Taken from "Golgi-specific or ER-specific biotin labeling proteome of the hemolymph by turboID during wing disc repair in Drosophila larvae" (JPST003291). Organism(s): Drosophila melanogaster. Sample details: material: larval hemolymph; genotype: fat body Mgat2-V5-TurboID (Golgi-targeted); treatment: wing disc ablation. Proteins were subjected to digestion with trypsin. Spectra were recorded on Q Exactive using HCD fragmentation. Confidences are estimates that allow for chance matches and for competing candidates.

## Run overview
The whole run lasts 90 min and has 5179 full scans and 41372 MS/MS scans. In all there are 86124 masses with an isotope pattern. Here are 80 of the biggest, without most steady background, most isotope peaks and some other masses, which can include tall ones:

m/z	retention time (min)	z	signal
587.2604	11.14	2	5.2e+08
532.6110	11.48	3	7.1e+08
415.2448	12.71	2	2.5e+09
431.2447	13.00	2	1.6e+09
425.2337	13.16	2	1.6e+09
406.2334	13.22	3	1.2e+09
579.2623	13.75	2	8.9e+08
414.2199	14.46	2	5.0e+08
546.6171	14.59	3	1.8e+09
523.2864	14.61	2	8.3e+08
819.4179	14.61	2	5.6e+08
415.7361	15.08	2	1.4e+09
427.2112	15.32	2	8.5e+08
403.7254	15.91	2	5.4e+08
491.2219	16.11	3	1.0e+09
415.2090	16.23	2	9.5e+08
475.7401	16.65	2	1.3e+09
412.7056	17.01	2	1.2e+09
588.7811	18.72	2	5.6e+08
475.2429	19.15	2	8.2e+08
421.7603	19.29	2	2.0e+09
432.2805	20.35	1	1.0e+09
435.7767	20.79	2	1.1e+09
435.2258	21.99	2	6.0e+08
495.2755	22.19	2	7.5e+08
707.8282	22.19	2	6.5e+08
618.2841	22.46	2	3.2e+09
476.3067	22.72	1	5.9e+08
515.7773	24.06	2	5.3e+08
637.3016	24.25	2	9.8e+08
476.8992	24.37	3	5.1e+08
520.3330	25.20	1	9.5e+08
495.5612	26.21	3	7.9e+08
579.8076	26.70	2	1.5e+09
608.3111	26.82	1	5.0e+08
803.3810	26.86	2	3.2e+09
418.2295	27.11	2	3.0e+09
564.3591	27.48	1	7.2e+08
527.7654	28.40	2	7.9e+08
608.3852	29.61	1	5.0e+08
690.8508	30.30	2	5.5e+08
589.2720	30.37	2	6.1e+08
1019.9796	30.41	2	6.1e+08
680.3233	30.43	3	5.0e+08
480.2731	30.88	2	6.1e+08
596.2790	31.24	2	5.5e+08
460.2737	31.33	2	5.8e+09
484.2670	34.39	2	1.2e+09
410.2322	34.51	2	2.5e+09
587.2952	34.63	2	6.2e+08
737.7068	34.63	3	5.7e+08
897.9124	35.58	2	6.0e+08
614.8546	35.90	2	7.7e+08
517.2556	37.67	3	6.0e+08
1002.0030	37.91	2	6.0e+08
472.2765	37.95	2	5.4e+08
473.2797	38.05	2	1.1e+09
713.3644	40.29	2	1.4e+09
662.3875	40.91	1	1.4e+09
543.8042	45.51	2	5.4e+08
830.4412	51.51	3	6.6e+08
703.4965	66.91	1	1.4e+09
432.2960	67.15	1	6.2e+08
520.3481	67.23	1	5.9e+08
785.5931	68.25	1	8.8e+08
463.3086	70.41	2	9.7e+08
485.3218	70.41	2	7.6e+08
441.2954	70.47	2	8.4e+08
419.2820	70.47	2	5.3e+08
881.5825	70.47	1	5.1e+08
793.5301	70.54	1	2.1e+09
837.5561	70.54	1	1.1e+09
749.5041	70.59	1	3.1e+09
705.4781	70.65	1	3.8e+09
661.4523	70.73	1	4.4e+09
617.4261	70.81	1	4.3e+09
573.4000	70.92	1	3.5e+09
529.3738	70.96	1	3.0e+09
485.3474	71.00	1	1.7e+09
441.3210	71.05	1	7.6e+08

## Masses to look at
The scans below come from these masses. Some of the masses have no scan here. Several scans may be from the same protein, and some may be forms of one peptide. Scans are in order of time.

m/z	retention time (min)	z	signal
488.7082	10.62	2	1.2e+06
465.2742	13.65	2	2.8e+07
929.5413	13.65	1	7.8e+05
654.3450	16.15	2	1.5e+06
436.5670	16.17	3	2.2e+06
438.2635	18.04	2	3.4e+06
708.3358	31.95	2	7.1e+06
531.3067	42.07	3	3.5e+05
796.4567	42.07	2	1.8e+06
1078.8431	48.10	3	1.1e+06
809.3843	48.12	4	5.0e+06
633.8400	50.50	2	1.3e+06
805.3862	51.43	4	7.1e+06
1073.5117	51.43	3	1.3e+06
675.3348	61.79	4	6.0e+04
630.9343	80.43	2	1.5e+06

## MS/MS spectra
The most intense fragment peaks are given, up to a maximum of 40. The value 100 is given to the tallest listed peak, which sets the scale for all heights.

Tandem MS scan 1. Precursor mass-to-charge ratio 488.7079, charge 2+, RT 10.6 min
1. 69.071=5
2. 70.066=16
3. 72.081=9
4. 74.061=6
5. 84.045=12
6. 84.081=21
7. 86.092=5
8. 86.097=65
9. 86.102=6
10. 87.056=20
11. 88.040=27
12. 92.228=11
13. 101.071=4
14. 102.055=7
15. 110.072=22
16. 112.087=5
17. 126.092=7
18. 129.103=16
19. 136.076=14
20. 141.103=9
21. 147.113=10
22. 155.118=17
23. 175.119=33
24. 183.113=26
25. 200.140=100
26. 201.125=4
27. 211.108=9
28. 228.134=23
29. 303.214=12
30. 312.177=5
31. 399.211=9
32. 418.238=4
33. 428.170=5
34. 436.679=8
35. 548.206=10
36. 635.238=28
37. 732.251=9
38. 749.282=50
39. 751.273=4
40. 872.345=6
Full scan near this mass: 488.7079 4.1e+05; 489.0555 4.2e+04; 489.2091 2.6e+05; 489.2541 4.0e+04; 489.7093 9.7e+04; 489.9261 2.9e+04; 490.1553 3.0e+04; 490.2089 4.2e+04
Suggested sequence: NLNSC[+45.9877]SHR 0.90
Assignments: 86.10: Imm-L/I, 87.06: a1, 110.07: Imm-H, 112.09: Imm-R-NH3, 175.12: y1, 200.14: a2, 211.11: b2-NH3, 228.13: b2, 312.18: y2, 399.21: y3, 548.21: y4, 635.24: y5, 732.25: y6-NH3, 749.28: y6

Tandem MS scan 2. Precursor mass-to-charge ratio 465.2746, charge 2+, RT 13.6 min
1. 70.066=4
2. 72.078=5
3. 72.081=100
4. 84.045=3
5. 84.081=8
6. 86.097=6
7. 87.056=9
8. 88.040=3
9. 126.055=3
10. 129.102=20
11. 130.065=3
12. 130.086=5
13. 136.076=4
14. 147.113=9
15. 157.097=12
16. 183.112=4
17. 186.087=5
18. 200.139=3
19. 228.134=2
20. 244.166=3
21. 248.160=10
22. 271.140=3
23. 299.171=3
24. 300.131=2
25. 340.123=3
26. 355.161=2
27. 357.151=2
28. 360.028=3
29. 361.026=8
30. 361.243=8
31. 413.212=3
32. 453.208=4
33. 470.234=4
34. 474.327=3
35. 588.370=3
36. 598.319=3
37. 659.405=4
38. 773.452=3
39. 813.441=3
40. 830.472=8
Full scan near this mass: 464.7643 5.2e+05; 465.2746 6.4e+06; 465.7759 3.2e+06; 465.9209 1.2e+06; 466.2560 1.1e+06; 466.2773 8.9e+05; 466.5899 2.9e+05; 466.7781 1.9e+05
Suggested sequence: VGNANIITK 0.99
Assignments: 72.08: Imm-V, 84.08: Imm-K-NH3, 86.10: Imm-L/I, 87.06: Imm-N, 129.10: a2, 130.09: y1-NH3, 147.11: y1, 157.10: b2, 186.09: int. NA, 200.14: int. NI-CO, 228.13: int. NI, 248.16: y2, 271.14: b3, 299.17: int. ANI, 300.13: int. NAN, 357.15: int. GNAN, 361.24: y3, 413.21: int. NANI, 474.33: y4, 588.37: y5, 659.41: y6, 773.45: y7, 813.44: y8-NH3, 830.47: y8

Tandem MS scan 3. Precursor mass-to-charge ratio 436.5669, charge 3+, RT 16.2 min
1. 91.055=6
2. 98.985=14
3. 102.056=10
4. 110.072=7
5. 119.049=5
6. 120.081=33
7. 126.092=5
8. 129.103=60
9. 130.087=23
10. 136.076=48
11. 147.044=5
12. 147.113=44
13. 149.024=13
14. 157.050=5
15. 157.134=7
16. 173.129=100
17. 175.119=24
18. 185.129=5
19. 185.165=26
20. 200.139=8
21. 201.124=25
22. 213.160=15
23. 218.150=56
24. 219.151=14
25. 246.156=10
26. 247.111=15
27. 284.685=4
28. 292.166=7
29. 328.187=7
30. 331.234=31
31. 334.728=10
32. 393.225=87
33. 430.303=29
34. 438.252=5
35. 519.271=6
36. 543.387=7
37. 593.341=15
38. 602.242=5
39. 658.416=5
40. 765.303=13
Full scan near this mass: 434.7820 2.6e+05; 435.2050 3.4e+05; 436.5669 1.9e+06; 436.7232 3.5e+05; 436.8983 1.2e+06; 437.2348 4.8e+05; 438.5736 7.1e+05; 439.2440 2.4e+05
Suggested sequence: YKDNEDIVIAK 0.99
Assignments: 102.06: Imm-E, 129.10: y1-H2O, 130.09: y1-NH3, 136.08: Imm-Y, 147.11: y1, 200.14: y2-H2O, 201.12: y2-NH3, 218.15: y2, 219.15: y2 13C, 292.17: b2, 328.19: int. DIV, 331.23: y3, 430.30: y4, 543.39: y5, 658.42: y6, 765.30: b6

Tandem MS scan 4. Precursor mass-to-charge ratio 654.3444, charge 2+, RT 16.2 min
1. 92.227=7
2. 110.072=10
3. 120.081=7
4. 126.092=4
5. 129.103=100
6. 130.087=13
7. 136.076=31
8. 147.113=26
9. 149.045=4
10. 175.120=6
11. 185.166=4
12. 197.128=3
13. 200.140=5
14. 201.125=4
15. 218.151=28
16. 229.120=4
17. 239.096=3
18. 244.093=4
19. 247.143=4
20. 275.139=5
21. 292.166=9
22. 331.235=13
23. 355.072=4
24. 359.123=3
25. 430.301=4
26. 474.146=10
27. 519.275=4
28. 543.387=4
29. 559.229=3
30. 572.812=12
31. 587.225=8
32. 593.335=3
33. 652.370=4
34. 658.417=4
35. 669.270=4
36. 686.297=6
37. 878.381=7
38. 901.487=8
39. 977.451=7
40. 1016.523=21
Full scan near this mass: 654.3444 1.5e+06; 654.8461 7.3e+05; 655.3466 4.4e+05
The same neutral mass as scan 3, in a different charge state and at about the same time. Shared peaks include scan 3's b2, y1, y2, y3, y4, y5 and y6.
Suggested sequence: YKDNEDIVIAK 0.99
Assignments: 129.10: y1-H2O, 130.09: y1-NH3, 136.08: Imm-Y, 147.11: y1, 200.14: y2-H2O, 201.13: y2-NH3, 218.15: y2, 229.12: int. DI, 244.09: int. NE, 275.14: b2-NH3, 292.17: b2, 331.24: y3, 430.30: y4, 474.15: int. DNED, 543.39: y5, 572.81: y10++, 658.42: y6, 878.38: b7, 901.49: y8, 977.45: b8, 1016.52: y9

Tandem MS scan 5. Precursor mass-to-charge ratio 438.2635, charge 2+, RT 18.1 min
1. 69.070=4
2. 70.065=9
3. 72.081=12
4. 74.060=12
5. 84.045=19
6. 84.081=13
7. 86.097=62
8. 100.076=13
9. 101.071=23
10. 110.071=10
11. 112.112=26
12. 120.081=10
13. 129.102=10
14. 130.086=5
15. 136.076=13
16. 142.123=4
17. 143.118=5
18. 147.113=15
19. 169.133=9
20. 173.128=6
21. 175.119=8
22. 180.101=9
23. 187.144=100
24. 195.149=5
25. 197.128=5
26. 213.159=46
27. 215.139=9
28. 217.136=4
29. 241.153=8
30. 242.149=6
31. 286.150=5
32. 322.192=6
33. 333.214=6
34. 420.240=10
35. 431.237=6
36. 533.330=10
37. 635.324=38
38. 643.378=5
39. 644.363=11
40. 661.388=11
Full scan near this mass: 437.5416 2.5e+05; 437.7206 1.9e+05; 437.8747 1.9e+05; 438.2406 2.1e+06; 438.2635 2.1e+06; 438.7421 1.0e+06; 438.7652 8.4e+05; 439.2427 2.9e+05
Suggested sequence: TLQLSSVK 0.99
Assignments: 72.08: Imm-V, 74.06: a1, 84.05: Imm-Q-NH3, 84.08: Imm-K-NH3, 86.10: Imm-L/I, 101.07: Imm-Q, 129.10: y1-H2O, 130.09: y1-NH3, 147.11: y1, 187.14: a2, 197.13: b2-H2O, 215.14: b2, 242.15: int. LQ, 322.19: y6-H2O++, 333.21: y3, 533.33: y5, 643.38: y6-H2O, 644.36: y6-NH3, 661.39: y6

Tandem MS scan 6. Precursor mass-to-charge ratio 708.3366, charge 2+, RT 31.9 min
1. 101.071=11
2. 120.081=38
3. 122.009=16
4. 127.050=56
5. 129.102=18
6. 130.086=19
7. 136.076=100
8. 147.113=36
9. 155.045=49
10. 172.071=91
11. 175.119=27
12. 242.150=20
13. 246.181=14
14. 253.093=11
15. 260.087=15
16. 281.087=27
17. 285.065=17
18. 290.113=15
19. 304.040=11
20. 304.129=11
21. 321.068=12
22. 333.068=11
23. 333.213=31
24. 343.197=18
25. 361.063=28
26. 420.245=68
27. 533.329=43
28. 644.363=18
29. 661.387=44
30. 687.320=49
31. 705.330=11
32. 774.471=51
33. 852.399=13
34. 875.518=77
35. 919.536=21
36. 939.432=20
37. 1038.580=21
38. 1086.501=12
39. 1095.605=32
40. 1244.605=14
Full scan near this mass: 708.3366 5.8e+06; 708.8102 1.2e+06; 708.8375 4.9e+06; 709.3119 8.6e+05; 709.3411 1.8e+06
Compared with scan 5, this peptide measures about 540.15 Da heavier. The peaks in common include scan 5's y1, y3, y5 and y6.
Suggested sequence: GNC[+45.9877]GYTLQLSSVK 0.90
Assignments: 101.07: Imm-Q, 129.10: y1-H2O, 130.09: y1-NH3, 136.08: Imm-Y, 147.11: y1, 155.05: b2-NH3, 172.07: b2, 242.15: int. LQ, 246.18: y2, 304.04: b3-NH3, 321.07: b3, 333.21: y3, 343.20: int. TLQ, 361.06: b4-NH3, 420.25: y4, 533.33: y5, 644.36: y6-NH3, 661.39: y6, 774.47: y7, 875.52: y8, 1038.58: y9, 1095.61: y10, 1244.61: y11

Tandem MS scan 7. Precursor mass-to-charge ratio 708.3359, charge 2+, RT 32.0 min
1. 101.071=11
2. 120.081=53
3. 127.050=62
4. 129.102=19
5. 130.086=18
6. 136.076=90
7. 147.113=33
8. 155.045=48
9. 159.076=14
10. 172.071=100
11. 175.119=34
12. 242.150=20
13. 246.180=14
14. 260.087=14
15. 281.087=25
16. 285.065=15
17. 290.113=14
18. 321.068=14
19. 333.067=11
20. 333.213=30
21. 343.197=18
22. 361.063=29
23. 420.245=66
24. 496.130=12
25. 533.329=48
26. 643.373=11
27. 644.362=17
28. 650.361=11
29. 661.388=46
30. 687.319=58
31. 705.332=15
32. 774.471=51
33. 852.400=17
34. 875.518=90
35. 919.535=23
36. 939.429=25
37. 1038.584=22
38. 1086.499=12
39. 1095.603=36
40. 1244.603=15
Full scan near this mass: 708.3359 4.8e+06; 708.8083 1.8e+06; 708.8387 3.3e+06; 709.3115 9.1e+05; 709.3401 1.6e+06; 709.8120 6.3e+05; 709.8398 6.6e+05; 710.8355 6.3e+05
Same precursor as scan 6 and at about the same time. Recurring here: that scan's y4, y5, y6, y7, y8, y9, y10 and y11.
Suggested sequence: GNC[+45.9877]GYTLQLSSVK 0.90
Assignments: 101.07: Imm-Q, 129.10: y1-H2O, 130.09: y1-NH3, 136.08: Imm-Y, 147.11: y1, 155.05: b2-NH3, 172.07: b2, 242.15: int. LQ, 246.18: y2, 321.07: b3, 333.21: y3, 343.20: int. TLQ, 361.06: b4-NH3, 420.25: y4, 533.33: y5, 643.37: y6-H2O, 644.36: y6-NH3, 661.39: y6, 774.47: y7, 875.52: y8, 1038.58: y9, 1095.60: y10, 1244.60: y11

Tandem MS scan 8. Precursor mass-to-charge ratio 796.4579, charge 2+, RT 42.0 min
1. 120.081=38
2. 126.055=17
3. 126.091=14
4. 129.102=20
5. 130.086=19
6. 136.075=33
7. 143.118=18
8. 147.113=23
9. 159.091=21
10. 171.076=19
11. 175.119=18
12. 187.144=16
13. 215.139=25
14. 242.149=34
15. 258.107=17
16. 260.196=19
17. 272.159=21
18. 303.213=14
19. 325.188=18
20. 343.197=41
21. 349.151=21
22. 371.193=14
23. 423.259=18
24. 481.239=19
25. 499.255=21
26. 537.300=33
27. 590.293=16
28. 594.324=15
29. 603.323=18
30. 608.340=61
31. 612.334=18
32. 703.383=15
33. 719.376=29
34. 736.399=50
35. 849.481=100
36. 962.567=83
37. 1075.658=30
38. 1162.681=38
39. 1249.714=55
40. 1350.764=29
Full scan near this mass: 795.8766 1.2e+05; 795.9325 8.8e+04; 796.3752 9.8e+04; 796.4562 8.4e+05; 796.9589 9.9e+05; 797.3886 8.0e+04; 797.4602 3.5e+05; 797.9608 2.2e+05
Suggested sequence: AGITSSLLLQANYIK 0.99
Assignments: 129.10: y1-H2O, 130.09: y1-NH3, 136.08: Imm-Y, 147.11: y1, 187.14: int. IT-CO, 215.14: int. IT, 242.15: b3, 260.20: y2, 272.16: int. GIT, 325.19: b4-H2O, 343.20: b4, 349.15: int. ANY, 423.26: y3, 499.26: b6-H2O, 537.30: y4, 608.34: y5, 612.33: b7-H2O, 719.38: y6-NH3, 736.40: y6, 849.48: y7, 962.57: y8, 1075.66: y9, 1162.68: y10, 1249.71: y11, 1350.76: y12

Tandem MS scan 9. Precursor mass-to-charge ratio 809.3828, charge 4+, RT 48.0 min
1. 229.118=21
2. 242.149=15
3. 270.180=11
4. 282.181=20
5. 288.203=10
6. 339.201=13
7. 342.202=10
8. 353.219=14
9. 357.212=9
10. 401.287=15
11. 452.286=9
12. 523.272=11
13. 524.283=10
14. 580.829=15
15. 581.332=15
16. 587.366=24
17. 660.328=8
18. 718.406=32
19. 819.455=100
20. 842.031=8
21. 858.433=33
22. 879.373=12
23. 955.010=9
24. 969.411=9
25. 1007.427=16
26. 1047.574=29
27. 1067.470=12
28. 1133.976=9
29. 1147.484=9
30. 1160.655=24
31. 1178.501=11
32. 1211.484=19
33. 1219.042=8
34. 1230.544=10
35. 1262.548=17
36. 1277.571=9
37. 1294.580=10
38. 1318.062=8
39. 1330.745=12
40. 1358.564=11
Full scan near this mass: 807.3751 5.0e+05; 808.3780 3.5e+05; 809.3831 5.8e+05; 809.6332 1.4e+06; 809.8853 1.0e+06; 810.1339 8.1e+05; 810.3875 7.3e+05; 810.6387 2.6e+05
Suggested sequence: AVVSLLQSGIEAEHEVDVFGM[+15.9949]C[+45.9877]PTHTSTSK 0.90
Assignments: 270.18: b3, 339.20: b4-H2O, 357.21: b4, 452.29: b5-H2O, 523.27: y5, 660.33: y6, 842.03: y23+++, 858.43: y8, 969.41: y17++, 1007.43: y9, 1133.98: y20++, 1147.48: y11-CH4SO, 1211.48: y11, 1219.04: y22++, 1230.54: y23-CH4SO++, 1262.55: y23++, 1318.06: y24-NH3++, 1358.56: y12

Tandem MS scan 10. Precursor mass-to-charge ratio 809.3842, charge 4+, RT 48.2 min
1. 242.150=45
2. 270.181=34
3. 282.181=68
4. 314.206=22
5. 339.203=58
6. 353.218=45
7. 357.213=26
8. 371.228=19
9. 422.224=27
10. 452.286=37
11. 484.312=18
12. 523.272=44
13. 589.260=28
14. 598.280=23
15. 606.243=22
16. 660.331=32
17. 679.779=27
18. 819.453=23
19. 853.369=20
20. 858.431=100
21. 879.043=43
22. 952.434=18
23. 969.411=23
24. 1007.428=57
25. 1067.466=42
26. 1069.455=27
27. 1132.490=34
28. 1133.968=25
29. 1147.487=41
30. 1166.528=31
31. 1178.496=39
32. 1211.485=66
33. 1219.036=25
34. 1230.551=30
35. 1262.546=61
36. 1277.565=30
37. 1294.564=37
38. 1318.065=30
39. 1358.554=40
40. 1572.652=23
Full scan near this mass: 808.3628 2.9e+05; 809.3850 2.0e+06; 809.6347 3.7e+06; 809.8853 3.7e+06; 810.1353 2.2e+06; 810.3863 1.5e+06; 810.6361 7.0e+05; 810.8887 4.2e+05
Same precursor as scan 9 and at about the same time. The peaks in common include that scan's y8, y9, y11, y12, y17++, y20++, y22++ and y23++.
Suggested sequence: AVVSLLQSGIEAEHEVDVFGM[+15.9949]C[+45.9877]PTHTSTSK 0.90
Assignments: 242.15: int. LQ, 270.18: b3, 314.21: int. SLL, 339.20: b4-H2O, 357.21: b4, 422.22: y4, 452.29: b5-H2O, 523.27: y5, 606.24: y11++, 660.33: y6, 679.78: y12++, 858.43: y8, 969.41: y17++, 1007.43: y9, 1069.46: y19++, 1133.97: y20++, 1147.49: y11-CH4SO, 1211.49: y11, 1219.04: y22++, 1230.55: y23-CH4SO++, 1262.55: y23++, 1294.56: y12-CH4SO, 1318.07: y24-NH3++, 1358.55: y12, 1572.65: y14

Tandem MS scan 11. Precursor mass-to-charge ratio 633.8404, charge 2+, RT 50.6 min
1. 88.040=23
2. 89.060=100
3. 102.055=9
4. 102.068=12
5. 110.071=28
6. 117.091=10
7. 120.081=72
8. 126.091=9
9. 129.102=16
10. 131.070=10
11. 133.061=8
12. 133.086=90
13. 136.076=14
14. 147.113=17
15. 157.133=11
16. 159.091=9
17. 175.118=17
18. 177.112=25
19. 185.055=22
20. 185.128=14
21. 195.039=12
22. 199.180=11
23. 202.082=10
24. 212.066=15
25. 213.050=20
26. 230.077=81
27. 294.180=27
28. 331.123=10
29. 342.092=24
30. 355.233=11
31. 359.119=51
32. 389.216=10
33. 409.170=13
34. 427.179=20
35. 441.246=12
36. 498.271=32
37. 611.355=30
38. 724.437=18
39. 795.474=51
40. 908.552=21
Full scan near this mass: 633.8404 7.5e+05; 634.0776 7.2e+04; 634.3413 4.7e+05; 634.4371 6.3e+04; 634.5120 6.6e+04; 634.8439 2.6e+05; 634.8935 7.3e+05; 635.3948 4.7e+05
Suggested sequence: DNEIAIIGFFK 0.99
Assignments: 88.04: a1, 102.06: Imm-E, 120.08: Imm-F, 129.10: y1-H2O, 147.11: y1, 157.13: int. IA-CO, 185.13: int. IA, 202.08: a2, 212.07: b2-H2O, 213.05: b2-NH3, 230.08: b2, 294.18: y2, 331.12: a3, 342.09: b3-NH3, 355.23: int. AIIG, 359.12: b3, 441.25: y3, 498.27: y4, 611.36: y5, 724.44: y6, 795.47: y7, 908.55: y8

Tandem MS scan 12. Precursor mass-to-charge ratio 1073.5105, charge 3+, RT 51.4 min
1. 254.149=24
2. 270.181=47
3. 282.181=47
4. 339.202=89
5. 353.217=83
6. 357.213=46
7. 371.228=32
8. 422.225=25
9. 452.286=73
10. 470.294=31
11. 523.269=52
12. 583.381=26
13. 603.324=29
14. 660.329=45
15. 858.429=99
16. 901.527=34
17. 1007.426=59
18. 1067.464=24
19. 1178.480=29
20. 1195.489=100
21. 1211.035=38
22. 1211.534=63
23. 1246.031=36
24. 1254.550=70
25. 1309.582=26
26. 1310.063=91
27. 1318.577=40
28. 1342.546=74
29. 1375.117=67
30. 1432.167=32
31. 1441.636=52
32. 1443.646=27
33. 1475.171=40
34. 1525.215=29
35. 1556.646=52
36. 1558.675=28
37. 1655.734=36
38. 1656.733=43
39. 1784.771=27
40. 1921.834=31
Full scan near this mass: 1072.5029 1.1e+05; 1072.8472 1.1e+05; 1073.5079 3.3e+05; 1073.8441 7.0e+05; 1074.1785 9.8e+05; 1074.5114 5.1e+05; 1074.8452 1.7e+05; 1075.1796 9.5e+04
Against scan 9, the neutral mass is about 15.99 Da lighter. The peaks in common include scan 9's b3, b4, y5, y6, y8 and y9. Moved by the same mass, divided by the ion's charge: scan 9's y11 to 1195.49, y12 to 1342.55, y22++ to 1211.04, y23++ to 1254.55.
Suggested sequence: AVVSLLQSGIEAEHEVDVFGMC[+45.9877]PTHTSTSK 0.90
Assignments: 270.18: b3, 339.20: b4-H2O, 357.21: b4, 422.23: y4, 452.29: b5-H2O, 470.29: b5, 523.27: y5, 583.38: b6, 660.33: y6, 858.43: y8, 1007.43: y9, 1178.48: y11-NH3, 1195.49: y11, 1211.04: y22++, 1211.53: y22++ 13C, 1246.03: y23-NH3++, 1254.55: y23++, 1309.58: y24-H2O++, 1310.06: y24-NH3++, 1318.58: y24++, 1342.55: y12, 1375.12: y25++, 1441.64: y13, 1475.17: y27++, 1556.65: y14, 1655.73: y15, 1656.73: y15 13C, 1784.77: y16, 1921.83: y17

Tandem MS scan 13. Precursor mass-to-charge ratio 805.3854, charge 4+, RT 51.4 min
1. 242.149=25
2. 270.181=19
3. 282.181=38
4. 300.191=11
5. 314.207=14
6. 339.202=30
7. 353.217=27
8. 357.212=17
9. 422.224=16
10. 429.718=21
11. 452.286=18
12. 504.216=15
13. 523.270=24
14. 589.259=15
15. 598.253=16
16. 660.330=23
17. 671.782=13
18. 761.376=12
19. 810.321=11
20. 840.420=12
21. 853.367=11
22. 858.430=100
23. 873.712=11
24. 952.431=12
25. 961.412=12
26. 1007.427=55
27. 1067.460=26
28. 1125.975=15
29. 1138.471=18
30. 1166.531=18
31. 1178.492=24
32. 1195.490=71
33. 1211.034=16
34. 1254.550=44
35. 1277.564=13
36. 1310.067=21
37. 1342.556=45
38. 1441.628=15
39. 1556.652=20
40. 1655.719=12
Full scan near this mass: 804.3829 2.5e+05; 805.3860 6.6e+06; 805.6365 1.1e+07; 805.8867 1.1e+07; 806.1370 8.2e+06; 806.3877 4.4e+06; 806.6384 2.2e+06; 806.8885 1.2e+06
The same neutral mass as scan 12, in a different charge state and at about the same time. The peaks in common include that scan's y9, y11, y12, y13, y14, y15, y22++ and y23++.
Suggested sequence: AVVSLLQSGIEAEHEVDVFGMC[+45.9877]PTHTSTSK 0.90
Assignments: 242.15: int. LQ, 270.18: b3, 282.18: int. VSL-H2O, 300.19: int. VSL, 314.21: int. SLL, 339.20: b4-H2O, 357.21: b4, 422.22: y4, 429.72: y8++, 452.29: b5-H2O, 504.22: y9++, 523.27: y5, 598.25: y11++, 660.33: y6, 671.78: y12++, 761.38: y7, 840.42: y8-H2O, 858.43: y8, 961.41: y17++, 1007.43: y9, 1125.98: y20++, 1138.47: y10, 1195.49: y11, 1211.03: y22++, 1254.55: y23++, 1310.07: y24-NH3++, 1342.56: y12, 1441.63: y13, 1556.65: y14, 1655.72: y15

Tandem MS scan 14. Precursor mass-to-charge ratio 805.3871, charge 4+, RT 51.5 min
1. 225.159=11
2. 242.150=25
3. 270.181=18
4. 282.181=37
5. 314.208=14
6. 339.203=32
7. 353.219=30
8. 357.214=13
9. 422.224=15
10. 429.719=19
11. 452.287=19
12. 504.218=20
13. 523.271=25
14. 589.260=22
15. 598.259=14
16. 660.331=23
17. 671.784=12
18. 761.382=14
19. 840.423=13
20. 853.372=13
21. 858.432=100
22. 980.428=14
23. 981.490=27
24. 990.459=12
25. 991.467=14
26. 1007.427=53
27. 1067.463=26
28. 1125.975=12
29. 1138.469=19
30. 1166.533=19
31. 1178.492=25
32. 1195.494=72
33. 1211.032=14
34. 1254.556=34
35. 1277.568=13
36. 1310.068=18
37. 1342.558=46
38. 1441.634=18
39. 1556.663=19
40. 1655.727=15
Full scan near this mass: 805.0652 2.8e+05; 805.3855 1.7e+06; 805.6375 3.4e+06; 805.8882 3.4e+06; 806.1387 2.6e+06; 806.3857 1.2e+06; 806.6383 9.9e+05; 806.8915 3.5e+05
The same precursor as scan 13 and at about the same time. The peaks in common include that scan's y12, y12++, y13, y14, y15, y20++, y22++ and y23++.
Suggested sequence: AVVSLLQSGIEAEHEVDVFGMC[+45.9877]PTHTSTSK 0.90
Assignments: 242.15: int. LQ, 270.18: b3, 314.21: int. SLL, 339.20: b4-H2O, 357.21: b4, 422.22: y4, 429.72: y8++, 452.29: b5-H2O, 504.22: y9++, 523.27: y5, 660.33: y6, 671.78: y12++, 761.38: y7, 840.42: y8-H2O, 858.43: y8, 1007.43: y9, 1125.98: y20++, 1138.47: y10, 1195.49: y11, 1211.03: y22++, 1254.56: y23++, 1310.07: y24-NH3++, 1342.56: y12, 1441.63: y13, 1556.66: y14, 1655.73: y15

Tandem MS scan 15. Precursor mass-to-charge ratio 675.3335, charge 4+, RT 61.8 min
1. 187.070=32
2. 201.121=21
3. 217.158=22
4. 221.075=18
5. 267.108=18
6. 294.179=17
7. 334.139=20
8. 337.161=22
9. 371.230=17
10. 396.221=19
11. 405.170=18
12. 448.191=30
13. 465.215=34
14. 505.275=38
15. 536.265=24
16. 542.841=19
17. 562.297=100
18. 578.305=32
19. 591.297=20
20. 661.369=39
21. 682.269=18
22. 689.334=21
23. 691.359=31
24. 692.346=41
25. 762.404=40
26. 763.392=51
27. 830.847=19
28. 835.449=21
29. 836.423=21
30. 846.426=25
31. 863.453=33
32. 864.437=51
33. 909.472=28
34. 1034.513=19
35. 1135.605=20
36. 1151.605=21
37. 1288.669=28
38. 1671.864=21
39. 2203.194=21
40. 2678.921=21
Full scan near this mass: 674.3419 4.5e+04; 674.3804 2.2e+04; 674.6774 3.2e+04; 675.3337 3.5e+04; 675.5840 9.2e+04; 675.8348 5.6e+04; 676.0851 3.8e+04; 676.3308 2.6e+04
Suggested sequence: QAHQIQC[+45.9877]VEDLVHEIFTVGPNFK 0.90
Assignments: 201.12: int. TV, 267.11: int. HE, 294.18: y2, 337.16: b3, 448.19: b4-NH3, 465.22: b4, 505.28: y4, 562.30: y5, 578.31: b5, 661.37: y6, 689.33: b6-NH3, 762.40: y7, 864.44: y15-NH3++, 909.47: y8, 1151.61: y10, 1288.67: y11

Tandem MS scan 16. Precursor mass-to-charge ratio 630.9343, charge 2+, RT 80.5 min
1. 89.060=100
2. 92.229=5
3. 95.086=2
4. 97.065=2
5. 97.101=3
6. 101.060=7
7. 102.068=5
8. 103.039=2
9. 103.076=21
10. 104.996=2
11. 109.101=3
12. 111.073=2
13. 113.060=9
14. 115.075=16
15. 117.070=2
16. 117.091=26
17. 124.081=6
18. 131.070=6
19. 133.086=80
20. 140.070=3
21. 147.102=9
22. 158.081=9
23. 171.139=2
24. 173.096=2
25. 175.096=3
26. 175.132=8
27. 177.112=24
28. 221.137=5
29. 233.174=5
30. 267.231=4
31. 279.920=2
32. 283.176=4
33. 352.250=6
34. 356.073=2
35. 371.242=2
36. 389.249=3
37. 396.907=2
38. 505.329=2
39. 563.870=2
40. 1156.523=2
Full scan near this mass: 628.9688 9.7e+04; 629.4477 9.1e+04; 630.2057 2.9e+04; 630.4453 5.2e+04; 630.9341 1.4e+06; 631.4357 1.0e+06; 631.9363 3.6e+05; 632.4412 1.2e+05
Suggested sequence: none found

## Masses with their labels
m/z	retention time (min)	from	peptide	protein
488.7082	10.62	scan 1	NLNSC[+45.9877]SHR	apolpp
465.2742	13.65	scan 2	VGNANIITK	apolpp
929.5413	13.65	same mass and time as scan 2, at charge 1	VGNANIITK	apolpp
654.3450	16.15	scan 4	YKDNEDIVIAK	Pdi
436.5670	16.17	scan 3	YKDNEDIVIAK	Pdi
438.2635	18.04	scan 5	TLQLSSVK	apolpp
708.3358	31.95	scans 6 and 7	GNC[+45.9877]GYTLQLSSVK	apolpp
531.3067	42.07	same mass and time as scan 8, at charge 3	AGITSSLLLQANYIK	apolpp
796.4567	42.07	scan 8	AGITSSLLLQANYIK	apolpp
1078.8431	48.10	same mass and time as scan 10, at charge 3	AVVSLLQSGIEAEHEVDVFGM[+15.9949]C[+45.9877]PTHTSTSK	apolpp
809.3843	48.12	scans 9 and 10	AVVSLLQSGIEAEHEVDVFGM[+15.9949]C[+45.9877]PTHTSTSK	apolpp
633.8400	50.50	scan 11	DNEIAIIGFFK	Pdi
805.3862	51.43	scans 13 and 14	AVVSLLQSGIEAEHEVDVFGMC[+45.9877]PTHTSTSK	apolpp
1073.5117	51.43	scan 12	AVVSLLQSGIEAEHEVDVFGMC[+45.9877]PTHTSTSK	apolpp
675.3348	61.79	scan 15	QAHQIQC[+45.9877]VEDLVHEIFTVGPNFK	RpL7
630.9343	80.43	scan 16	unassigned	-

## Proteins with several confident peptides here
- Scans 1, 2, 5, 6, 7, 8, 9, 10, 12, 13 and 14: 6 peptides of Apolipophorins (apolpp, Q9V496). These scans cover residues 86-98, 147-185, 188-195 and 211-225 of its 3351 residues.
- Scans 3, 4 and 11: 2 peptides of Protein disulfide-isomerase (Pdi, P54399). These scans cover residues 152-162 and 414-424 of its 496 residues.